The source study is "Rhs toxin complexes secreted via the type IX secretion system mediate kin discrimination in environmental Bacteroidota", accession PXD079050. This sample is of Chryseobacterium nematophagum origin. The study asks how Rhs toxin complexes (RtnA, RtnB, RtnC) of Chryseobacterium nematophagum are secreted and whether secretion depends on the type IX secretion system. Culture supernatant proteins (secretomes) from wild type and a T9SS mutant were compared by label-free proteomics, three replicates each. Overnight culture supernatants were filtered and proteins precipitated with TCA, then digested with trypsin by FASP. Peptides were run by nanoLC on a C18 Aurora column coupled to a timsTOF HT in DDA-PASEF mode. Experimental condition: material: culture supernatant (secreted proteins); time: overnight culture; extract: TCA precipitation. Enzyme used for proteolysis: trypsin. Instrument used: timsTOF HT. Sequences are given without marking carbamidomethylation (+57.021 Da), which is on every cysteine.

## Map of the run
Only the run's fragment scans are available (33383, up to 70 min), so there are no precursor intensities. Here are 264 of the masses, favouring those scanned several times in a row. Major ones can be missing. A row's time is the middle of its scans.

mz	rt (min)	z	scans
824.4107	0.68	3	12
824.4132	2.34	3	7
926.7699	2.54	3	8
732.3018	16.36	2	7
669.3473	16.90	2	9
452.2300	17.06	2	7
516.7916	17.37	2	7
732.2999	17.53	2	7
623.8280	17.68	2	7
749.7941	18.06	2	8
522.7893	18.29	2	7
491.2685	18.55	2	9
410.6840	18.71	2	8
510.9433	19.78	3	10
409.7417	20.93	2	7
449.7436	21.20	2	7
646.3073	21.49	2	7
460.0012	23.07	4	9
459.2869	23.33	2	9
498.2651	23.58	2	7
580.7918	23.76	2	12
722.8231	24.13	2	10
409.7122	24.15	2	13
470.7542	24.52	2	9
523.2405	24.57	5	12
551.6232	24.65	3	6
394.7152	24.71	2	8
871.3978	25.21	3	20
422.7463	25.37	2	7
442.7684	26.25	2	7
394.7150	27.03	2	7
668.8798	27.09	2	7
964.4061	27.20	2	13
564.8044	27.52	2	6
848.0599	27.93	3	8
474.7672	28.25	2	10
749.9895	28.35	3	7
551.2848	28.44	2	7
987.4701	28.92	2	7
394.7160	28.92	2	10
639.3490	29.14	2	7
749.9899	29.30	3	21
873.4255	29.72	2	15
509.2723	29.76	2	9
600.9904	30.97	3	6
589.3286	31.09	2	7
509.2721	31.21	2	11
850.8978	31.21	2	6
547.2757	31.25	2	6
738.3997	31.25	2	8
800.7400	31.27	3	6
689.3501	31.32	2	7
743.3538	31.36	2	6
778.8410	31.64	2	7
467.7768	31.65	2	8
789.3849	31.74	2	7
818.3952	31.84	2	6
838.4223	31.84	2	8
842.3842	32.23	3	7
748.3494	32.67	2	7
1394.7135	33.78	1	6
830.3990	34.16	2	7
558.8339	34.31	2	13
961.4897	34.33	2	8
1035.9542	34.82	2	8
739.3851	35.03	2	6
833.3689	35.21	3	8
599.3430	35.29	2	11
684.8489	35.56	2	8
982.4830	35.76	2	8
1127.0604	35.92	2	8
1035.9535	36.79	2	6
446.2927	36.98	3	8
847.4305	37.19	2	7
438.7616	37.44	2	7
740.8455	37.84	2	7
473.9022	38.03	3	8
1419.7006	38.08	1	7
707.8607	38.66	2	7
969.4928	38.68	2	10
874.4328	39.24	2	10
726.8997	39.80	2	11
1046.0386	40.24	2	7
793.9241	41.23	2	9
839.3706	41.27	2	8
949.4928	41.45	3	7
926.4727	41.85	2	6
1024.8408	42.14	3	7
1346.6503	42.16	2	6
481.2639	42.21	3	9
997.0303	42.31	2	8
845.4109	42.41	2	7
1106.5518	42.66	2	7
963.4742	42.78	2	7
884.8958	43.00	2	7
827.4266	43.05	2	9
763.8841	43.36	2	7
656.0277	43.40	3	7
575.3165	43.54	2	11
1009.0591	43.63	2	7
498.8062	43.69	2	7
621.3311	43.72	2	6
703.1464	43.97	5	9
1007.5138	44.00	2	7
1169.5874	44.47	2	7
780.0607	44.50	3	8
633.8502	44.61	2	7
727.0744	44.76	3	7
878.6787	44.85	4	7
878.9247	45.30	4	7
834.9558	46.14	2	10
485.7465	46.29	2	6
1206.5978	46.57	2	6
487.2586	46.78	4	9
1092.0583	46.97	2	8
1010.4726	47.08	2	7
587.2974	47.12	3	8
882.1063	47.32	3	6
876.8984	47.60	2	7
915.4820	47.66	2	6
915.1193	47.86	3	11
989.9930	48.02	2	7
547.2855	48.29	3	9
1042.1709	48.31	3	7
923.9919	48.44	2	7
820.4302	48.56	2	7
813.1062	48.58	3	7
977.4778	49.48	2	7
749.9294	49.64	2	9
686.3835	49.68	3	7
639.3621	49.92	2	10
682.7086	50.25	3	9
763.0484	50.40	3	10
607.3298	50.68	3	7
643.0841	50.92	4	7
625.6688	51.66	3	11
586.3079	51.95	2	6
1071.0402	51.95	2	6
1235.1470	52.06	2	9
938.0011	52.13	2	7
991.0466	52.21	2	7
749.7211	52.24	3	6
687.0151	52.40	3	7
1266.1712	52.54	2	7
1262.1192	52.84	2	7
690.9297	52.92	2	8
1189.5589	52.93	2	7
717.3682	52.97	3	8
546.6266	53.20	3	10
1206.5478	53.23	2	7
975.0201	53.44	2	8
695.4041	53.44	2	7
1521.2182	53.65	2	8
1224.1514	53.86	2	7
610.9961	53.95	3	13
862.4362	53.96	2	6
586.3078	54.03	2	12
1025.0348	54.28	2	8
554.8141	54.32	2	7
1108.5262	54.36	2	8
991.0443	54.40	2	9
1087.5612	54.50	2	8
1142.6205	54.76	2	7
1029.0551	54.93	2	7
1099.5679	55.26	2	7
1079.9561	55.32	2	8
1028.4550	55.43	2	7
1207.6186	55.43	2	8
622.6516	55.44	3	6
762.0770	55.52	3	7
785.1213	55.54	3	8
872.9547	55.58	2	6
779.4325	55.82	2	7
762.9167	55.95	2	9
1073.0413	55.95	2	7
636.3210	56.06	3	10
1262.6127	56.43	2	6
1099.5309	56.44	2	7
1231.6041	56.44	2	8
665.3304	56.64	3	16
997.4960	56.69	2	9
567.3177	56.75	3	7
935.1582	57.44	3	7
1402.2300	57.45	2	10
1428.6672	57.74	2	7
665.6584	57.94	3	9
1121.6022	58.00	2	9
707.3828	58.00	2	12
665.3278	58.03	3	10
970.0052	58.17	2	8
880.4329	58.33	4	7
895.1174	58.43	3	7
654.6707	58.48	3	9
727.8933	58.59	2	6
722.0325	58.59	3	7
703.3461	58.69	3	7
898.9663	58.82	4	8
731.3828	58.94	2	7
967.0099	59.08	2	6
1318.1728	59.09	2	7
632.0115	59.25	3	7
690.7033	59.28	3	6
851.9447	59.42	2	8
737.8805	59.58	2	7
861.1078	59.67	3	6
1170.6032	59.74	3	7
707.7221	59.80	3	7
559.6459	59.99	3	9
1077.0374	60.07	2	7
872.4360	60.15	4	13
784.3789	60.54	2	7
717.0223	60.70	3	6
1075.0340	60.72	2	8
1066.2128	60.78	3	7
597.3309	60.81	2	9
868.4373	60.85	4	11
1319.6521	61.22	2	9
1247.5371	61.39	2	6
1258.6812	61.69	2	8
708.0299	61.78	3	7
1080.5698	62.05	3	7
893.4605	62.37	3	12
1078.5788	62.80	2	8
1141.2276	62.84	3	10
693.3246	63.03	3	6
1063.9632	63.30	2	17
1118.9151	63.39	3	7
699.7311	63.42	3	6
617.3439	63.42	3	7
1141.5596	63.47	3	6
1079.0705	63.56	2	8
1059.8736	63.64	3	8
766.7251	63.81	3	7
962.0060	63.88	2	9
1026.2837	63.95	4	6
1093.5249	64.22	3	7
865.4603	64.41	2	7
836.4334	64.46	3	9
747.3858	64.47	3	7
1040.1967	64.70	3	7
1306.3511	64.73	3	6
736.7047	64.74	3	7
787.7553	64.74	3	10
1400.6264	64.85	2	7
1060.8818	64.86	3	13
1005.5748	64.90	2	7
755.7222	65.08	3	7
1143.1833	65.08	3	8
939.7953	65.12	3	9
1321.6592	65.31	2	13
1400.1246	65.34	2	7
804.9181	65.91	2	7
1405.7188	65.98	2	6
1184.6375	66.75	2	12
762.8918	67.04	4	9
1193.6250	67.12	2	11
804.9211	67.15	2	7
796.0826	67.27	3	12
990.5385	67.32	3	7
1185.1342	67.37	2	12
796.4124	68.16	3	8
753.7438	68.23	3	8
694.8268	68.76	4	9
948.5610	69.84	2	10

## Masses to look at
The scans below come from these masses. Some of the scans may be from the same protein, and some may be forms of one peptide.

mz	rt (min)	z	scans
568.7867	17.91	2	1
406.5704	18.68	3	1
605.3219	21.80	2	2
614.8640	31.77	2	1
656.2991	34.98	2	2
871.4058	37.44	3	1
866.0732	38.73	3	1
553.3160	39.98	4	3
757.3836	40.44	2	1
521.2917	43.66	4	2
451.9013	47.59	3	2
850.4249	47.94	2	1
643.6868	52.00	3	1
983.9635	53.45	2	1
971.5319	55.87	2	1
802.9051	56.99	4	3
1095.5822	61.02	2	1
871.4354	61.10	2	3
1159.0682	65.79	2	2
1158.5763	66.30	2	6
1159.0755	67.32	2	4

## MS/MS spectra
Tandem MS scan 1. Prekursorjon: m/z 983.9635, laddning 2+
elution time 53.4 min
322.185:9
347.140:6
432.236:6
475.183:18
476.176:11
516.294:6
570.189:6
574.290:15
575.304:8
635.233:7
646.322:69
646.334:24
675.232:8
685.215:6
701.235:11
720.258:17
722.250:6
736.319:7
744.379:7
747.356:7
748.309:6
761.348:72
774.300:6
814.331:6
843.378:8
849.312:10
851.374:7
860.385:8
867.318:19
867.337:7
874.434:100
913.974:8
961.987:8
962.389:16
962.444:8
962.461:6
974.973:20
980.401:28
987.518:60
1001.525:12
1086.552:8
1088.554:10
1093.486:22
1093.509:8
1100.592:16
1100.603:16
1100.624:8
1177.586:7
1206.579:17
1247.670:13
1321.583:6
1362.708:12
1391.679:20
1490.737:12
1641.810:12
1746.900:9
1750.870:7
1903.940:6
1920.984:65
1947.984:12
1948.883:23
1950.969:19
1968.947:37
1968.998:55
Candidate peptides: {"MTNEEDFLILDPCIEK": "near certain, 99%"}
Protein: NUDIX hydrolase (D1632_09770, A0A3M7LAW0)
Fragment matches:
* 646.32 = y5
* 761.35 = y6
* 874.43 = y7
* 987.52 = y8
* 1100.60 = y9
* 1247.67 = y10
* 1362.71 = y11
* 347.14 = b3
* 476.18 = b4
* 720.26 = b6
* 867.32 = b7
* 980.40 = b8
* 1093.49 = b9
* 1206.58 = b10
* 849.31 = b7-H2O
* 962.39 = b8-H2O

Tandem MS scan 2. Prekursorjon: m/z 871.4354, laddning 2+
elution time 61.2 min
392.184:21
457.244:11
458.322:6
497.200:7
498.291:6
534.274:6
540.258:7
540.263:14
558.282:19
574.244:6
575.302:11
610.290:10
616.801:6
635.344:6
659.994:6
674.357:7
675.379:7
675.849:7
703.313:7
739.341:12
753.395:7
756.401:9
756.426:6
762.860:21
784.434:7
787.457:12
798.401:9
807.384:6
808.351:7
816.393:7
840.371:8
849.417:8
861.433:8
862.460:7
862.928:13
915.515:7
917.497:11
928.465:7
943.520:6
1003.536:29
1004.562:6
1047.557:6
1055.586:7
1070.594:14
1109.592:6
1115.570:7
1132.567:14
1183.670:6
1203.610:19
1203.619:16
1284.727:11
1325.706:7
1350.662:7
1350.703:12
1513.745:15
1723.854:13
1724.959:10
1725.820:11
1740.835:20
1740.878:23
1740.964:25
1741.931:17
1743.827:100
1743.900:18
Candidate peptides: {"DIYFAESEIVDALEK": "near certain, 99%"}
Protein: Ferritin-like domain-containing protein (D1632_07570, A0A3M7LDP8)
Fragment matches:
* 575.30 = y5
* 787.46 = y7
* 1003.54 = y9
* 1132.57 = y10
* 1203.61 = y11
* 1350.66 = y12
* 675.85 = y12 2+
* 1513.75 = y13
* 392.18 = b3
* 610.29 = b5
* 739.34 = b6
* 558.28 = y5-NH3
* 808.35 = b7-H2O
* 862.93 = parent-NH3 2+

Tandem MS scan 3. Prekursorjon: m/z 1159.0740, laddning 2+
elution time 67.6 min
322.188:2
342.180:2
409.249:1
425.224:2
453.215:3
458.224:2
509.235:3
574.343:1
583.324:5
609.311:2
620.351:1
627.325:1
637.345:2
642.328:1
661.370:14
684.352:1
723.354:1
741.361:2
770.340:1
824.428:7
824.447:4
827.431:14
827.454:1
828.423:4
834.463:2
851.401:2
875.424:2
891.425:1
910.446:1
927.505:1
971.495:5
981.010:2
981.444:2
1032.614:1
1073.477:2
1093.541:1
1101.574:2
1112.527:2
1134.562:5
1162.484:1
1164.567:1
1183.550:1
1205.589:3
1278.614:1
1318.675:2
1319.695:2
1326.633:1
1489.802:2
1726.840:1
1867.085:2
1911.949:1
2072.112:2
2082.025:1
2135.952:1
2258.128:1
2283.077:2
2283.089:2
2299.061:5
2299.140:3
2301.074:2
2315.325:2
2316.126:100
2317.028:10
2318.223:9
Candidate peptides: {"EPMIGVNQELAYFYPELFR via the M+1 peak": "very likely, 90%"}
Protein: Alpha-S1-casein (CSN1S1, P02662, Bos taurus), a common contaminant
Fragment matches:
* 322.19 = y2
* 661.37 = y5
* 824.43 = y6
* 971.50 = y7
* 1134.56 = y8
* 1205.59 = y9
* 1318.68 = y10
* 627.33 = b6
* 741.36 = b7
* 453.22 = b4-H2O
* 609.31 = b6-H2O
* 723.35 = b7-H2O
* 851.40 = b8-H2O
* 981.44 = b9-NH3
* 1093.54 = b10-H2O
* 1164.57 = b11-H2O
* 2316.13 = parent

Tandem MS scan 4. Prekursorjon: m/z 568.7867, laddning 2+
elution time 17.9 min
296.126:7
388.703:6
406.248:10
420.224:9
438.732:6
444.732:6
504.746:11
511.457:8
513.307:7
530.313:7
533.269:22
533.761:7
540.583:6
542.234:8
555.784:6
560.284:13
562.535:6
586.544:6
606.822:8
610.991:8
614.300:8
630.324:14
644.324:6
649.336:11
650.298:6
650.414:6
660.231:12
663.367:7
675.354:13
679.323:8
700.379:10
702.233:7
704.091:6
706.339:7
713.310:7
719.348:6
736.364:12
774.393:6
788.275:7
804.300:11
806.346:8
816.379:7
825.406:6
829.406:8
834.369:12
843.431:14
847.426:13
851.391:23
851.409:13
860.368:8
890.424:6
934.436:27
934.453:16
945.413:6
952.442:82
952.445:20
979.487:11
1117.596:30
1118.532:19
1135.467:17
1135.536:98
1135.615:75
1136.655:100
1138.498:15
Candidate peptides: {"ALTDSNEMKK": "near certain, 99%"}
Protein: SRPBCC domain-containing protein (D1632_08890, A0A3M7LAE9)
Fragment matches:
* 406.25 = y3
* 649.34 = y5
* 736.36 = y6
* 851.39 = y7
* 952.44 = y8
* 533.27 = y9 2+
* 719.35 = y6-NH3
* 834.37 = y7-NH3
* 934.44 = y8-H2O
* 713.31 = b7-H2O

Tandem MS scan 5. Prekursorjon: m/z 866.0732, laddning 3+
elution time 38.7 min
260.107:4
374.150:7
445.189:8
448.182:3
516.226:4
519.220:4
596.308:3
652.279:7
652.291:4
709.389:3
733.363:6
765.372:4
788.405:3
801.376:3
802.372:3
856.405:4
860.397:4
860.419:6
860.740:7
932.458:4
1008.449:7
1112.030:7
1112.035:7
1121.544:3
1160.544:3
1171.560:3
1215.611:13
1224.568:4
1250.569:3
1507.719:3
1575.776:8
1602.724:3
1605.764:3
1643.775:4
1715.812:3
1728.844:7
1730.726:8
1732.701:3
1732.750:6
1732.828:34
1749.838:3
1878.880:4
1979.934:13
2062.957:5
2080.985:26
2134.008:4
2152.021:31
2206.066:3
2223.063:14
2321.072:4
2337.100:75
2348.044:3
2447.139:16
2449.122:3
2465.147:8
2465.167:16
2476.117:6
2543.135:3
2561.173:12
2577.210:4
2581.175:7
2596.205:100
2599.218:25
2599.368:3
Candidate peptides: {"MQNAATTEELKEAFEDHQFQTK": "near certain, 99%"}
Protein: Ferritin-like domain-containing protein (D1632_07570, A0A3M7LDP8)
Fragment matches:
* 788.41 = y6
* 1250.57 = y10
* 1507.72 = y12
* 1749.84 = y14
* 1878.88 = y15
* 1979.93 = y16
* 2080.99 = y17
* 2152.02 = y18
* 2223.06 = y19
* 1112.03 = y19 2+
* 2337.10 = y20
* 2465.17 = y21
* 260.11 = b2
* 374.15 = b3
* 445.19 = b4
* 516.23 = b5
* 1732.83 = y14-NH3
* 2062.96 = y17-H2O
* 2134.01 = y18-H2O
* 1160.54 = y20-NH3 2+
* 2447.14 = y21-H2O
* 1224.57 = y21-NH3 2+
* 860.40 = parent-NH3 3+
* 2596.21 = parent

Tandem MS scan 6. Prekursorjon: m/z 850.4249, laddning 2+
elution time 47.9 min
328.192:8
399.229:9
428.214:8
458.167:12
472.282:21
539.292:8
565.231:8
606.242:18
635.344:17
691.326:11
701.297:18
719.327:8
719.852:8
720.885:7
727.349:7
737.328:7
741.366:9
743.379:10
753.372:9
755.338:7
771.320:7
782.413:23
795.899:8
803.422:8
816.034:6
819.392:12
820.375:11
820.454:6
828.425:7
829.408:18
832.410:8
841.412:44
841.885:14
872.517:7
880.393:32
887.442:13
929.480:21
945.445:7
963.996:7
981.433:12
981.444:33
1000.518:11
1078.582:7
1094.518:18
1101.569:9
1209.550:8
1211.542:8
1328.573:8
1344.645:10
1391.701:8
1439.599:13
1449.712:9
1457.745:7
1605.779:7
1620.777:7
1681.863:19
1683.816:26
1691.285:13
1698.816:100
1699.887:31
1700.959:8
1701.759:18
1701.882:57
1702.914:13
Candidate peptides: {"QNLNETAFFYPDLK": "near certain, 99%"}
Protein: Alpha-2-macroglobulin domain-containing protein (D1632_08670, A0A3M7LAV8)
Fragment matches:
* 472.28 = y4
* 635.34 = y5
* 782.41 = y6
* 929.48 = y7
* 1000.52 = y8
* 1101.57 = y9
* 1344.65 = y11
* 1457.75 = y12
* 1211.54 = b10-NH3
* 841.41 = parent-H2O 2+

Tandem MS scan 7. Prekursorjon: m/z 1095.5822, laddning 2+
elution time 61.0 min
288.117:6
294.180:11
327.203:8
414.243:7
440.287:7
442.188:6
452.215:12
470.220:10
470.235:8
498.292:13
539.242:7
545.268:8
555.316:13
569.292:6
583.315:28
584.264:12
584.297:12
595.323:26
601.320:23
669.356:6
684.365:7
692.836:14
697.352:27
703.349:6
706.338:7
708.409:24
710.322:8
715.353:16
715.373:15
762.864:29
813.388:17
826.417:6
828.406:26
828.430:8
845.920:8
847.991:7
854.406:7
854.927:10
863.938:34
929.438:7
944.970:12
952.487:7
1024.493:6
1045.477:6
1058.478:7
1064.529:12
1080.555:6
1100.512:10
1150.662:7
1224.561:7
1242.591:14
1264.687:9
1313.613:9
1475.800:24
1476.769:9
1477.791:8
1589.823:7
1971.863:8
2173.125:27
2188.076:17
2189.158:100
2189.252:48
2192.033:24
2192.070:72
Candidate peptides: none found

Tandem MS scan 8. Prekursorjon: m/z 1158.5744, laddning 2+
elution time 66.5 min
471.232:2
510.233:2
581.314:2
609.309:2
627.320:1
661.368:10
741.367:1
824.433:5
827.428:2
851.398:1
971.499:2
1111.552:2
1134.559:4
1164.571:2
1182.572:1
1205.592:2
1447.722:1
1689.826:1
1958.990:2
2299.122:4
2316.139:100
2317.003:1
Candidate peptides: {"EPMIGVNQELAYFYPELFR": "near certain, 99%"}
Protein: Alpha-S1-casein (CSN1S1, P02662, Bos taurus), a common contaminant
Fragment matches:
* 661.37 = y5
* 824.43 = y6
* 971.50 = y7
* 1134.56 = y8
* 1205.59 = y9
* 1447.72 = y11
* 1689.83 = y13
* 1958.99 = y16
* 471.23 = b4
* 627.32 = b6
* 741.37 = b7
* 1111.55 = b10
* 1182.57 = b11
* 510.23 = b5-H2O
* 609.31 = b6-H2O
* 851.40 = b8-H2O
* 1164.57 = b11-H2O
* 2316.14 = parent

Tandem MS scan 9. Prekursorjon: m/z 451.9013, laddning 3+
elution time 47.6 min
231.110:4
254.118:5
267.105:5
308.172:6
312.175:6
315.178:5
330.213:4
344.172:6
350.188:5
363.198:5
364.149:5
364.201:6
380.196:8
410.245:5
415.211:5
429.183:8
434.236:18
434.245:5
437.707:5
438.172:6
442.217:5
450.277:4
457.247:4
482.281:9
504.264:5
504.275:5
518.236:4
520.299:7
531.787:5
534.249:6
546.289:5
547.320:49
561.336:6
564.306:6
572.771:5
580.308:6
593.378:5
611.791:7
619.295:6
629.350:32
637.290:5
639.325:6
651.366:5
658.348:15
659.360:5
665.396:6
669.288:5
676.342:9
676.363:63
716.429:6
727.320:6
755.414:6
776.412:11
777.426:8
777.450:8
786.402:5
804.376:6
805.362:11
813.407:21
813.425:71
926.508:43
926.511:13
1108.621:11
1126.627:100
Candidate peptides: {"ITDFTFFGLHR": "very likely, 90%"}
Protein: Alpha-2-macroglobulin domain-containing protein (D1632_08670, A0A3M7LAV8)
Fragment matches:
* 312.18 = y2
* 482.28 = y4
* 629.35 = y5
* 315.18 = y5 2+
* 776.41 = y6
* 380.20 = y6-NH3 2+
* 611.79 = y10-H2O 2+

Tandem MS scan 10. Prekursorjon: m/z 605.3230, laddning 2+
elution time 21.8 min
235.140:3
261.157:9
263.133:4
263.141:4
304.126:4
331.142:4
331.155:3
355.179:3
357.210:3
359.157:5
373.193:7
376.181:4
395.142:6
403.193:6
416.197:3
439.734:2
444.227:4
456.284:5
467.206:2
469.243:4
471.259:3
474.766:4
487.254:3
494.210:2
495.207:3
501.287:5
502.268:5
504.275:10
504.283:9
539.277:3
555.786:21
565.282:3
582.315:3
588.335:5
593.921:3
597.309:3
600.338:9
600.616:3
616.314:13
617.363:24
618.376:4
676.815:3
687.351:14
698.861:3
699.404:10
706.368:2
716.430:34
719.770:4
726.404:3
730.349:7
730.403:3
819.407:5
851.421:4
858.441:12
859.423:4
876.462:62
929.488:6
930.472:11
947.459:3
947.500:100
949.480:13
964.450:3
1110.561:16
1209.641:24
Candidate peptides: {"VYACVIKDNK": "near certain, 99%"}
Protein: NUDIX hydrolase (D1632_09770, A0A3M7LAW0)
Fragment matches:
* 261.16 = y2
* 376.18 = y3
* 504.28 = y4
* 617.36 = y5
* 716.43 = y6
* 876.46 = y7
* 947.50 = y8
* 1110.56 = y9
* 555.79 = y9 2+
* 263.14 = b2
* 494.21 = b4
* 706.37 = b6
* 949.48 = b8
* 359.16 = y3-NH3
* 487.25 = y4-NH3
* 600.34 = y5-NH3
* 699.40 = y6-NH3
* 858.44 = y7-H2O
* 859.42 = y7-NH3
* 929.49 = y8-H2O
* 930.47 = y8-NH3
* 235.14 = a2
* 331.14 = internal ACV
* 373.19 = internal CVI
* 395.14 = internal YAC
* 444.23 = internal ACVI
* 456.28 = internal VIKD
* 471.26 = internal IKDN
* 501.29 = internal CVIK

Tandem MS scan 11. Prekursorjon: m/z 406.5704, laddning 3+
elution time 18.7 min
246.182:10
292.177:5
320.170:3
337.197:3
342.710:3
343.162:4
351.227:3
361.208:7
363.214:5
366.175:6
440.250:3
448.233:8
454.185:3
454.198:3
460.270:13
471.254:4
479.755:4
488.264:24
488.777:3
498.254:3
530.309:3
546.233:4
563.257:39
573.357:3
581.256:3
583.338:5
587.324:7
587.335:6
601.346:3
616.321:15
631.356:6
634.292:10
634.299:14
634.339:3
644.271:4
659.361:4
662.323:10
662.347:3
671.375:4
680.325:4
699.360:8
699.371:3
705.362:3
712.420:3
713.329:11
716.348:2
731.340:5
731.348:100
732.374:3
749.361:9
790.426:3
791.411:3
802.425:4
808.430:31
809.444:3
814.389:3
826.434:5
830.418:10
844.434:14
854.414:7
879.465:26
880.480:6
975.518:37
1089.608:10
Candidate peptides: none found

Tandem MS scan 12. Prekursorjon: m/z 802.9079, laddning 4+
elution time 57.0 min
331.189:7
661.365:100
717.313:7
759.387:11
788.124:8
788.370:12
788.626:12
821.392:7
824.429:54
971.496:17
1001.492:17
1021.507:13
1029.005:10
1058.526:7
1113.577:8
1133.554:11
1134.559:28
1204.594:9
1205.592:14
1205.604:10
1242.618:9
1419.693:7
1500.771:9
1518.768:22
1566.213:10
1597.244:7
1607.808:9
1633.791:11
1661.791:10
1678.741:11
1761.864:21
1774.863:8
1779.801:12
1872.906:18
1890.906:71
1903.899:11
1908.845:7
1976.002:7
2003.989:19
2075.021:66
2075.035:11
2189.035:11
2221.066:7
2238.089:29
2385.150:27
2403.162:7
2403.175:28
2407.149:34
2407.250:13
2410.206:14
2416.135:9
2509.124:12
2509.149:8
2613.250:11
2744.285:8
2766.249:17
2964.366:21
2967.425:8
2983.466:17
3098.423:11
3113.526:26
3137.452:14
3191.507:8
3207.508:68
Candidate peptides: {"EGIHAQQKEPMIGVN(+0.98)QELAYFYPELFR": "long shot, 35%", "EGIHAQQKEPMIGVNQELAYFYPELFR via the M+1 peak": "long shot, 30%", "EGIHAQQKEPMIGVNQ(+0.98)ELAYFYPELFR": "long shot, 20%"}
Protein: Alpha-S1-casein (CSN1S1, P02662, Bos taurus), a common contaminant
Fragment matches for the first candidate:
* 661.37 = y5
* 331.19 = y5 2+
* 824.43 = y6
* 971.50 = y7
* 1134.56 = y8
* 1205.60 = y9
* 1021.51 = b9
* 1419.69 = b13
* 1518.77 = b14
* 1633.79 = b15
* 1761.86 = b16
* 1890.91 = b17
* 2003.99 = b18
* 2075.02 = b19
* 2238.09 = b20
* 2385.15 = b21
* 1500.77 = b14-H2O
* 1872.91 = b17-H2O
* 1029.01 = b19-H2O 2+
* 2221.07 = b20-NH3

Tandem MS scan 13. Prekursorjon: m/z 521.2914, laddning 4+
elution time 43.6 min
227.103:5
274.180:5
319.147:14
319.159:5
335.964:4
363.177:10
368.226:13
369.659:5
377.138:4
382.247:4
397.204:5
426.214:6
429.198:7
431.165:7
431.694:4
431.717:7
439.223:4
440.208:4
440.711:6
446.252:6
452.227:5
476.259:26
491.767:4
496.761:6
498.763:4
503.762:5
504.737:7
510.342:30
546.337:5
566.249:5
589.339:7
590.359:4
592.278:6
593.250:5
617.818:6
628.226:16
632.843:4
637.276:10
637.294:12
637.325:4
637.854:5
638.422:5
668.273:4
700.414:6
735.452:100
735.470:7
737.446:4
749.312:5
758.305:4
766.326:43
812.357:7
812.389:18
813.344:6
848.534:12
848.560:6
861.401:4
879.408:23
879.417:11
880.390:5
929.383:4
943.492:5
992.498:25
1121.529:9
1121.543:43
Candidate peptides: {"YHHQAEILEIIPQHILK": "very likely, 85%", "YHHQAEIIEIIPQHILK": "long shot, 15%"}
I/L variants: identical fragment masses.
Protein: SRPBCC domain-containing protein (D1632_08890, A0A3M7LAE9)
Fragment matches for the first candidate:
* 510.34 = y4
* 735.45 = y6
* 368.23 = y6 2+
* 848.53 = y7
* 566.25 = b4
* 637.28 = b5
* 319.15 = b5 2+
* 766.33 = b6
* 879.41 = b7
* 440.21 = b7 2+
* 992.50 = b8
* 1121.54 = b9
* 617.82 = b10 2+
* 749.31 = b6-NH3
* 861.40 = b7-H2O
* 431.69 = b7-NH3 2+
* 363.18 = internal PQH
* 476.26 = internal IPQH

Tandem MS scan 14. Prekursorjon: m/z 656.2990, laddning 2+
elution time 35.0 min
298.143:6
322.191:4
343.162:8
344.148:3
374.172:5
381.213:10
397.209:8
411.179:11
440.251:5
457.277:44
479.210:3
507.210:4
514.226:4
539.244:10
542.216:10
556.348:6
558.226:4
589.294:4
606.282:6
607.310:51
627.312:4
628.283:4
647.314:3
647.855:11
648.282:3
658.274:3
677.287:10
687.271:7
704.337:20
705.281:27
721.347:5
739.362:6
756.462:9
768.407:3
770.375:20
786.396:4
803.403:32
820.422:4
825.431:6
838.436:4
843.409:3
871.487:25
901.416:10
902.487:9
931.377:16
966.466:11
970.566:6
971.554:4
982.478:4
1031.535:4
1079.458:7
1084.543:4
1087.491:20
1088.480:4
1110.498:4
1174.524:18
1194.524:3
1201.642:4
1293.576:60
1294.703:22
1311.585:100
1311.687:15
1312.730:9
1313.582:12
Candidate peptides: {"HSWMYPEFSK": "near certain, 99%"}
Protein: SRPBCC domain-containing protein (D1632_08890, A0A3M7LAE9)
Fragment matches:
* 381.21 = y3
* 607.31 = y5
* 770.38 = y6
* 901.42 = y7
* 1087.49 = y8
* 1174.52 = y9
* 411.18 = b3
* 542.22 = b4
* 705.28 = b5
* 931.38 = b7
* 589.29 = y5-H2O
* 687.27 = b5-H2O
* 514.23 = a4
* 677.29 = a5
* 1311.59 = parent
* 374.17 = internal PEF
Probably co-isolated: QDVVDVTVPVNK (2+), giving b3 343.16, y4 457.28, y5 556.35, y7 756.46, y8 871.49

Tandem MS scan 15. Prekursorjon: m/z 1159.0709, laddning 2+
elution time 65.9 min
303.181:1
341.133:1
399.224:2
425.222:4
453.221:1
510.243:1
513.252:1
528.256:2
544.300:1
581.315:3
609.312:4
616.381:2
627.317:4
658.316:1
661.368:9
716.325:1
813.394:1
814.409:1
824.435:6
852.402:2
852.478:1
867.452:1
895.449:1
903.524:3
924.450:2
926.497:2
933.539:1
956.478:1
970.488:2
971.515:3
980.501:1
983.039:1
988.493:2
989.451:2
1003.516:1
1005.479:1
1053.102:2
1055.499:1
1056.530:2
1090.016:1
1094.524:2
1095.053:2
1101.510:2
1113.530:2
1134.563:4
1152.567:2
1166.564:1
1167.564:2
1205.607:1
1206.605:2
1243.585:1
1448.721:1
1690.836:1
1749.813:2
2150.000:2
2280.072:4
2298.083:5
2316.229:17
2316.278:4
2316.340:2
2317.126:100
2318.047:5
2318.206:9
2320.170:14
Candidate peptides: {"EPMIGVNQ(+0.98)ELAYFYPELFR": "toss-up, 45%", "EPMIGVN(+0.98)QELAYFYPELFR": "long shot, 30%"}
The fragments leave the site open.
Protein: Alpha-S1-casein (CSN1S1, P02662, Bos taurus), a common contaminant, if the peptide is right
Fragment matches for the first candidate:
* 661.37 = y5
* 824.44 = y6
* 971.52 = y7
* 1134.56 = y8
* 1205.61 = y9
* 1690.84 = y13
* 895.45 = y14 2+
* 980.50 = y16 2+
* 1094.52 = y18 2+
* 528.26 = b5
* 627.32 = b6
* 453.22 = b4-H2O
* 510.24 = b5-H2O
* 609.31 = b6-H2O
* 852.40 = b8-H2O
* 1166.56 = b11-NH3
* 2317.13 = parent
* 1206.61 = y9 13C

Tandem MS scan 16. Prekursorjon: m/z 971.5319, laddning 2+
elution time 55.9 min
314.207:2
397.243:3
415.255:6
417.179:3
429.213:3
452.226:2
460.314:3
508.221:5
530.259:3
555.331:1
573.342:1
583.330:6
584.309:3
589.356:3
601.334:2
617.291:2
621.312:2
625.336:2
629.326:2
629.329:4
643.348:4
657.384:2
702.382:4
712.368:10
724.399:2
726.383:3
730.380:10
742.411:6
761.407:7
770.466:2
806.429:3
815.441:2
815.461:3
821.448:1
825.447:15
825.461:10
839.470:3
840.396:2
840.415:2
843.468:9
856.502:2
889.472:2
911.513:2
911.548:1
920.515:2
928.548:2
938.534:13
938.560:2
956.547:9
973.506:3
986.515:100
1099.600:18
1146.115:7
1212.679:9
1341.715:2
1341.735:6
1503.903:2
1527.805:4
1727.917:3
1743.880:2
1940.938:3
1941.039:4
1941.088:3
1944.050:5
Candidate peptides: {"TIVTWELLPQGDETLVK": "near certain, 99%"}
Protein: SRPBCC domain-containing protein (D1632_08890, A0A3M7LAE9)
Fragment matches:
* 460.31 = y4
* 589.36 = y5
* 761.41 = y7
* 889.47 = y8
* 986.52 = y9
* 1099.60 = y10
* 1212.68 = y11
* 1341.74 = y12
* 1527.81 = y13
* 1727.92 = y15
* 314.21 = b3
* 415.26 = b4
* 601.33 = b5
* 730.38 = b6
* 843.47 = b7
* 956.55 = b8
* 806.43 = y14-NH3 2+
* 397.24 = b4-H2O
* 583.33 = b5-H2O
* 712.37 = b6-H2O
* 825.45 = b7-H2O
* 938.53 = b8-H2O
* 573.34 = a5
* 702.38 = a6
* 815.46 = a7
* 928.55 = a8
* 417.18 = internal TWE
* 429.21 = internal WEL
* 530.26 = internal TWEL

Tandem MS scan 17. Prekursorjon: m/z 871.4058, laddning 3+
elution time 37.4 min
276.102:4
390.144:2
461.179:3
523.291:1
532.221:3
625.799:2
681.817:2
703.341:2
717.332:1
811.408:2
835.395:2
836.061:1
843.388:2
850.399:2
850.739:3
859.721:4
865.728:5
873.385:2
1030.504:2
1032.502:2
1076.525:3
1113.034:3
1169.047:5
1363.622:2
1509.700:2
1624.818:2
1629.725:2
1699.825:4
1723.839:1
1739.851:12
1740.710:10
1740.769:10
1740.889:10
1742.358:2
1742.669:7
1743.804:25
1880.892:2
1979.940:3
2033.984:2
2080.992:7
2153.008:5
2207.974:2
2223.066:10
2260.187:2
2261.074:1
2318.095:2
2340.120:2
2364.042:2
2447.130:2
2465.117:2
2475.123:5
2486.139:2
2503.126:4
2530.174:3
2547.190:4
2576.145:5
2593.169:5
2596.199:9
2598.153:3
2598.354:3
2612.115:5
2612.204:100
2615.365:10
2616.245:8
Against scan 5, this peptide measures about 16.00 Da heavier. Recurring here: that scan's y16, y17 and y19. Shifted by that mass: that scan's b2 to 276.10, b3 to 390.14, b4 to 461.18, b5 to 532.22.
Candidate peptides: {"M(+15.99)QNAATTEELKEAFEDHQFQTK": "very likely, 90%"}
Protein: Ferritin-like domain-containing protein (D1632_07570, A0A3M7LDP8)
Fragment matches:
* 523.29 = y4
* 625.80 = y10 2+
* 1979.94 = y16
* 2080.99 = y17
* 1076.53 = y18 2+
* 2223.07 = y19
* 1169.05 = y20 2+
* 276.10 = b2
* 390.14 = b3
* 461.18 = b4
* 532.22 = b5
* 681.82 = b12 2+
* 717.33 = b13 2+
* 1032.50 = y17-NH3 2+
* 2447.13 = y21-H2O
* 865.73 = parent-NH3 3+
* 2612.20 = parent

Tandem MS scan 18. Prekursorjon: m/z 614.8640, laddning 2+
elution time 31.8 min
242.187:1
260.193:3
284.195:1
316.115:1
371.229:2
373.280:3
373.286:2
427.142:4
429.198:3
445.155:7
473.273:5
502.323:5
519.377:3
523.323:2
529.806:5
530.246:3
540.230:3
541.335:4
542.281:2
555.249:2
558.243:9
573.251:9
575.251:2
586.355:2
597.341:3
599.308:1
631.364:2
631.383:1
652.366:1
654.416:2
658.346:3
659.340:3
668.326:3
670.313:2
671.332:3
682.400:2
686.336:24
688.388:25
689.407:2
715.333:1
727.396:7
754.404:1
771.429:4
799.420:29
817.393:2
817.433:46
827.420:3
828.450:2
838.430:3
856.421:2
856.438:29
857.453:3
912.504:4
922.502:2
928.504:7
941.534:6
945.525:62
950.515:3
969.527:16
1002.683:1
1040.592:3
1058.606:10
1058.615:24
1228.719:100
Candidate peptides: {"GIIKEGEEIIK": "near certain, 99%"}
Protein: Ferritin-like domain-containing protein (D1632_07570, A0A3M7LDP8)
Fragment matches:
* 260.19 = y2
* 373.28 = y3
* 502.32 = y4
* 631.36 = y5
* 688.39 = y6
* 817.43 = y7
* 945.53 = y8
* 473.27 = y8 2+
* 1058.61 = y9
* 529.81 = y9 2+
* 586.36 = y10 2+
* 284.20 = b3
* 541.34 = b5
* 727.40 = b7
* 856.44 = b8
* 969.53 = b9
* 242.19 = y2-H2O
* 799.42 = y7-H2O
* 928.50 = y8-NH3
* 1040.59 = y9-H2O
* 523.32 = b5-H2O
* 838.43 = b8-H2O
* 828.45 = a8
* 941.53 = a9
* 1228.72 = parent
* 316.12 = internal EGE
* 371.23 = internal IKE
* 429.20 = internal GEEI
* 445.16 = internal EGEE

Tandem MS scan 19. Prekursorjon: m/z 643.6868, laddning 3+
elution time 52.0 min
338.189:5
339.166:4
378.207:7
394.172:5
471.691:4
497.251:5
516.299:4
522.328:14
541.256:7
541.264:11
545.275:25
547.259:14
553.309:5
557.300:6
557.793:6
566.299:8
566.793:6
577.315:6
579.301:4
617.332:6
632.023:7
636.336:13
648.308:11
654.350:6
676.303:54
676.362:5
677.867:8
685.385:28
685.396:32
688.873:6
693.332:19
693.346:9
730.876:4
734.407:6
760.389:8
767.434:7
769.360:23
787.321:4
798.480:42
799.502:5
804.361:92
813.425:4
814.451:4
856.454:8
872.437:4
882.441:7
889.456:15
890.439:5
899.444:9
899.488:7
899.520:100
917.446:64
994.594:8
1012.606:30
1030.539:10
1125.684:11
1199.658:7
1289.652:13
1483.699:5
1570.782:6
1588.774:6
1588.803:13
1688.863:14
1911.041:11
Candidate peptides: {"FRENEQLLTIYYIVK": "near certain, 99%"}
Protein: NUDIX hydrolase (D1632_09770, A0A3M7LAW0)
Fragment matches:
* 522.33 = y4
* 685.40 = y5
* 798.48 = y6
* 899.52 = y7
* 1012.61 = y8
* 1125.68 = y9
* 547.26 = b4
* 676.30 = b5
* 804.36 = b6
* 917.45 = b7
* 1030.54 = b8
* 566.30 = b9 2+
* 1570.78 = b12
* 994.59 = y8-H2O
* 394.17 = b6-NH3 2+
* 899.44 = b7-H2O
* 648.31 = a5
* 889.46 = a7
* 541.26 = internal TIYY
Probably co-isolated: VVHDNFGIVEGLMTTVHATTATQK (4+), giving b7 769.36, b8 882.44, y12 1289.65, y15 1588.80

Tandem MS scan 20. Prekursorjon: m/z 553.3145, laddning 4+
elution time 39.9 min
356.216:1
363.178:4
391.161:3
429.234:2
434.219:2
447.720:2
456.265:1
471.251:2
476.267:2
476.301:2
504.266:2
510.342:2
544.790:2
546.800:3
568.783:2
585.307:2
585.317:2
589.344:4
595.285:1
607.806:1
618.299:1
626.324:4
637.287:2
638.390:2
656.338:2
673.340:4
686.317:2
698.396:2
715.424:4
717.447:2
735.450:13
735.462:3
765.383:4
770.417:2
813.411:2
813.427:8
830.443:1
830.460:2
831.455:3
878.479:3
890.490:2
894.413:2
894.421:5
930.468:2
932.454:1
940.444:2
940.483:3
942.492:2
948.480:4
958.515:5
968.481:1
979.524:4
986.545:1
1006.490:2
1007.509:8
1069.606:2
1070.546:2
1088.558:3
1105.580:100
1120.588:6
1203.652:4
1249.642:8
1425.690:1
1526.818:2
Against scan 13, the neutral mass is about 128.09 Da heavier. The peaks in common include that scan's y4 and y6. Shifted by that mass, divided by the ion's charge: scan 13's b5 to 765.38 (b6 here), b6 to 894.42 (b7 here), b7 to 1007.51 (b8 here), b7 2+ to 504.27 (b8 2+ here), b8 to 1120.59 (b9 here).
Candidate peptides: {"KYHHQAEILEIIPQHILK": "very likely, 90%"}
Protein: SRPBCC domain-containing protein (D1632_08890, A0A3M7LAE9)
Fragment matches:
* 510.34 = y4
* 638.39 = y5
* 735.45 = y6
* 765.38 = b6
* 894.42 = b7
* 447.72 = b7 2+
* 1007.51 = b8
* 504.27 = b8 2+
* 1120.59 = b9
* 1249.64 = b10
* 673.34 = b11-NH3 2+

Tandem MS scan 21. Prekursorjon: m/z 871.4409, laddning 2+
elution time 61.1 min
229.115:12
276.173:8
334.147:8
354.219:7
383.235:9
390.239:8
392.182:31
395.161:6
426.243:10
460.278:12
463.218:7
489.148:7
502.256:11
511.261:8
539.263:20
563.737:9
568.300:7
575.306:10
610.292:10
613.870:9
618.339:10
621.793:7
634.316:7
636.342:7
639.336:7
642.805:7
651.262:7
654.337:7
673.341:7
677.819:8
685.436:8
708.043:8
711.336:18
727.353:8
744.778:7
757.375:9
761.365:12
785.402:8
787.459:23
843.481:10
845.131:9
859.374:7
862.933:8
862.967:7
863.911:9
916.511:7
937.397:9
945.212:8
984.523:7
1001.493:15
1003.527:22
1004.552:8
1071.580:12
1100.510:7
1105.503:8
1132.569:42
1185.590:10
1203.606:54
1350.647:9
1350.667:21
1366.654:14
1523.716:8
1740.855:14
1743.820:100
Same precursor as scan 2 and at about the same time. The peaks in common include scan 2's b3, b5, y5, y7, y9, y10, y11 and y12.
Candidate peptides: {"DIYFAESEIVDALEK": "near certain, 99%"}
Protein: Ferritin-like domain-containing protein (D1632_07570, A0A3M7LDP8)
Fragment matches:
* 460.28 = y4
* 575.31 = y5
* 787.46 = y7
* 916.51 = y8
* 1003.53 = y9
* 1132.57 = y10
* 1203.61 = y11
* 1350.67 = y12
* 757.38 = y13 2+
* 229.12 = b2
* 392.18 = b3
* 610.29 = b5
* 1185.59 = y11-H2O
* 937.40 = b8-H2O
* 862.93 = parent-NH3 2+

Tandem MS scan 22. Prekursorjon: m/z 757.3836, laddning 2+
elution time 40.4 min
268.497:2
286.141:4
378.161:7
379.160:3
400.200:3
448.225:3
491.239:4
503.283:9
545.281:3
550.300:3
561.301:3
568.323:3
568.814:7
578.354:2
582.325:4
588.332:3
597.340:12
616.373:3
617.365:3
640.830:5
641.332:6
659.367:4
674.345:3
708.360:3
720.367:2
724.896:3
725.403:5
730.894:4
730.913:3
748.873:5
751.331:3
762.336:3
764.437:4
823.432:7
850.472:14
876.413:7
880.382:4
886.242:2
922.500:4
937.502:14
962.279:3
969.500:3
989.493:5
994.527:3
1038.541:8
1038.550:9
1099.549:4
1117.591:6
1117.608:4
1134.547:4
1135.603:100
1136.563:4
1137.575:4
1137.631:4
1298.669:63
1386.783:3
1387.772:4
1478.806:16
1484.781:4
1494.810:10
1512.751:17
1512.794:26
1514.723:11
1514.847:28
Candidate peptides: {"SQYPTSSFIENIK": "near certain, 99%"}
Protein: Alpha-2-macroglobulin domain-containing protein (D1632_08670, A0A3M7LAV8)
Fragment matches:
* 503.28 = y4
* 616.37 = y5
* 850.47 = y7
* 937.50 = y8
* 1038.55 = y9
* 1135.60 = y10
* 1298.67 = y11
* 379.16 = b3
* 751.33 = b7
* 1117.59 = y10-H2O
* 640.83 = y11-H2O 2+
* 641.33 = y11-NH3 2+
* 880.38 = b8-H2O
* 748.87 = parent-NH3 2+
* 286.14 = internal PTS

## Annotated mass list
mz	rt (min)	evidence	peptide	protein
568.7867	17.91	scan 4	ALTDSNEMKK	SRPBCC domain-containing protein (A0A3M7LAE9)
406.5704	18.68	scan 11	no label	-
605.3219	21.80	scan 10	VYACVIKDNK	NUDIX hydrolase (A0A3M7LAW0)
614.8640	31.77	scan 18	GIIKEGEEIIK	Ferritin-like domain-containing protein (A0A3M7LDP8)
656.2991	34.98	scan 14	HSWMYPEFSK	SRPBCC domain-containing protein (A0A3M7LAE9)
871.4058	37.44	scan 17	M(+15.99)QNAATTEELKEAFEDHQFQTK	Ferritin-like domain-containing protein (A0A3M7LDP8)
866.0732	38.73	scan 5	MQNAATTEELKEAFEDHQFQTK	Ferritin-like domain-containing protein (A0A3M7LDP8)
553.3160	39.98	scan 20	KYHHQAEILEIIPQHILK	SRPBCC domain-containing protein (A0A3M7LAE9)
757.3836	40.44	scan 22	SQYPTSSFIENIK	Alpha-2-macroglobulin domain-containing protein (A0A3M7LAV8)
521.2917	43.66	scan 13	YHHQAEILEIIPQHILK	SRPBCC domain-containing protein (A0A3M7LAE9)
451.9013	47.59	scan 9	ITDFTFFGLHR	Alpha-2-macroglobulin domain-containing protein (A0A3M7LAV8)
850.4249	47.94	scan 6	QNLNETAFFYPDLK	Alpha-2-macroglobulin domain-containing protein (A0A3M7LAV8)
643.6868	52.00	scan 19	FRENEQLLTIYYIVK	NUDIX hydrolase (A0A3M7LAW0)
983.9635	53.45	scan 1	MTNEEDFLILDPCIEK	NUDIX hydrolase (A0A3M7LAW0)
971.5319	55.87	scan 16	TIVTWELLPQGDETLVK	SRPBCC domain-containing protein (A0A3M7LAE9)
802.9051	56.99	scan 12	EGIHAQQKEPMIGVN(+0.98)QELAYFYPELFR (modification uncertain)	CSN1S1 of Bos taurus, a contaminant
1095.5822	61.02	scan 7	no label	-
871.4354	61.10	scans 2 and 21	DIYFAESEIVDALEK	Ferritin-like domain-containing protein (A0A3M7LDP8)
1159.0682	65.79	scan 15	EPMIGVNQ(+0.98)ELAYFYPELFR (only a guess)	CSN1S1 of Bos taurus, a contaminant, if the peptide is right
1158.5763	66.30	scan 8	EPMIGVNQELAYFYPELFR	CSN1S1 of Bos taurus, a contaminant
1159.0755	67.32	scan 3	EPMIGVNQELAYFYPELFR via the M+1 peak	CSN1S1 of Bos taurus, a contaminant

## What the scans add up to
- Scans 1, 10 and 19: 3 peptides of NUDIX hydrolase (D1632_09770, A0A3M7LAW0). These scans cover residues 9-18 and 78-108 of its 138 residues.
- Scans 2, 5, 17, 18 and 21: 3 peptides of Ferritin-like domain-containing protein (D1632_07570, A0A3M7LDP8). These scans cover residues 28-64 and 91-101 of its 178 residues.
- Scans 3, 8 and 12: 2 peptides of Alpha-S1-casein (CSN1S1, P02662, Bos taurus), a common contaminant. These scans cover residues 140-166 of its 214 residues. Scan 15 may belong here too.
- Scans 4, 13, 14, 16 and 20: 5 peptides of SRPBCC domain-containing protein (D1632_08890, A0A3M7LAE9). These scans cover residues 20-29, 55-82 and 85-101 of its 140 residues.
- Scans 6, 9 and 22: 3 peptides of Alpha-2-macroglobulin domain-containing protein (D1632_08670, A0A3M7LAV8). These scans cover residues 305-317, 1186-1199 and 1623-1633 of its 1952 residues.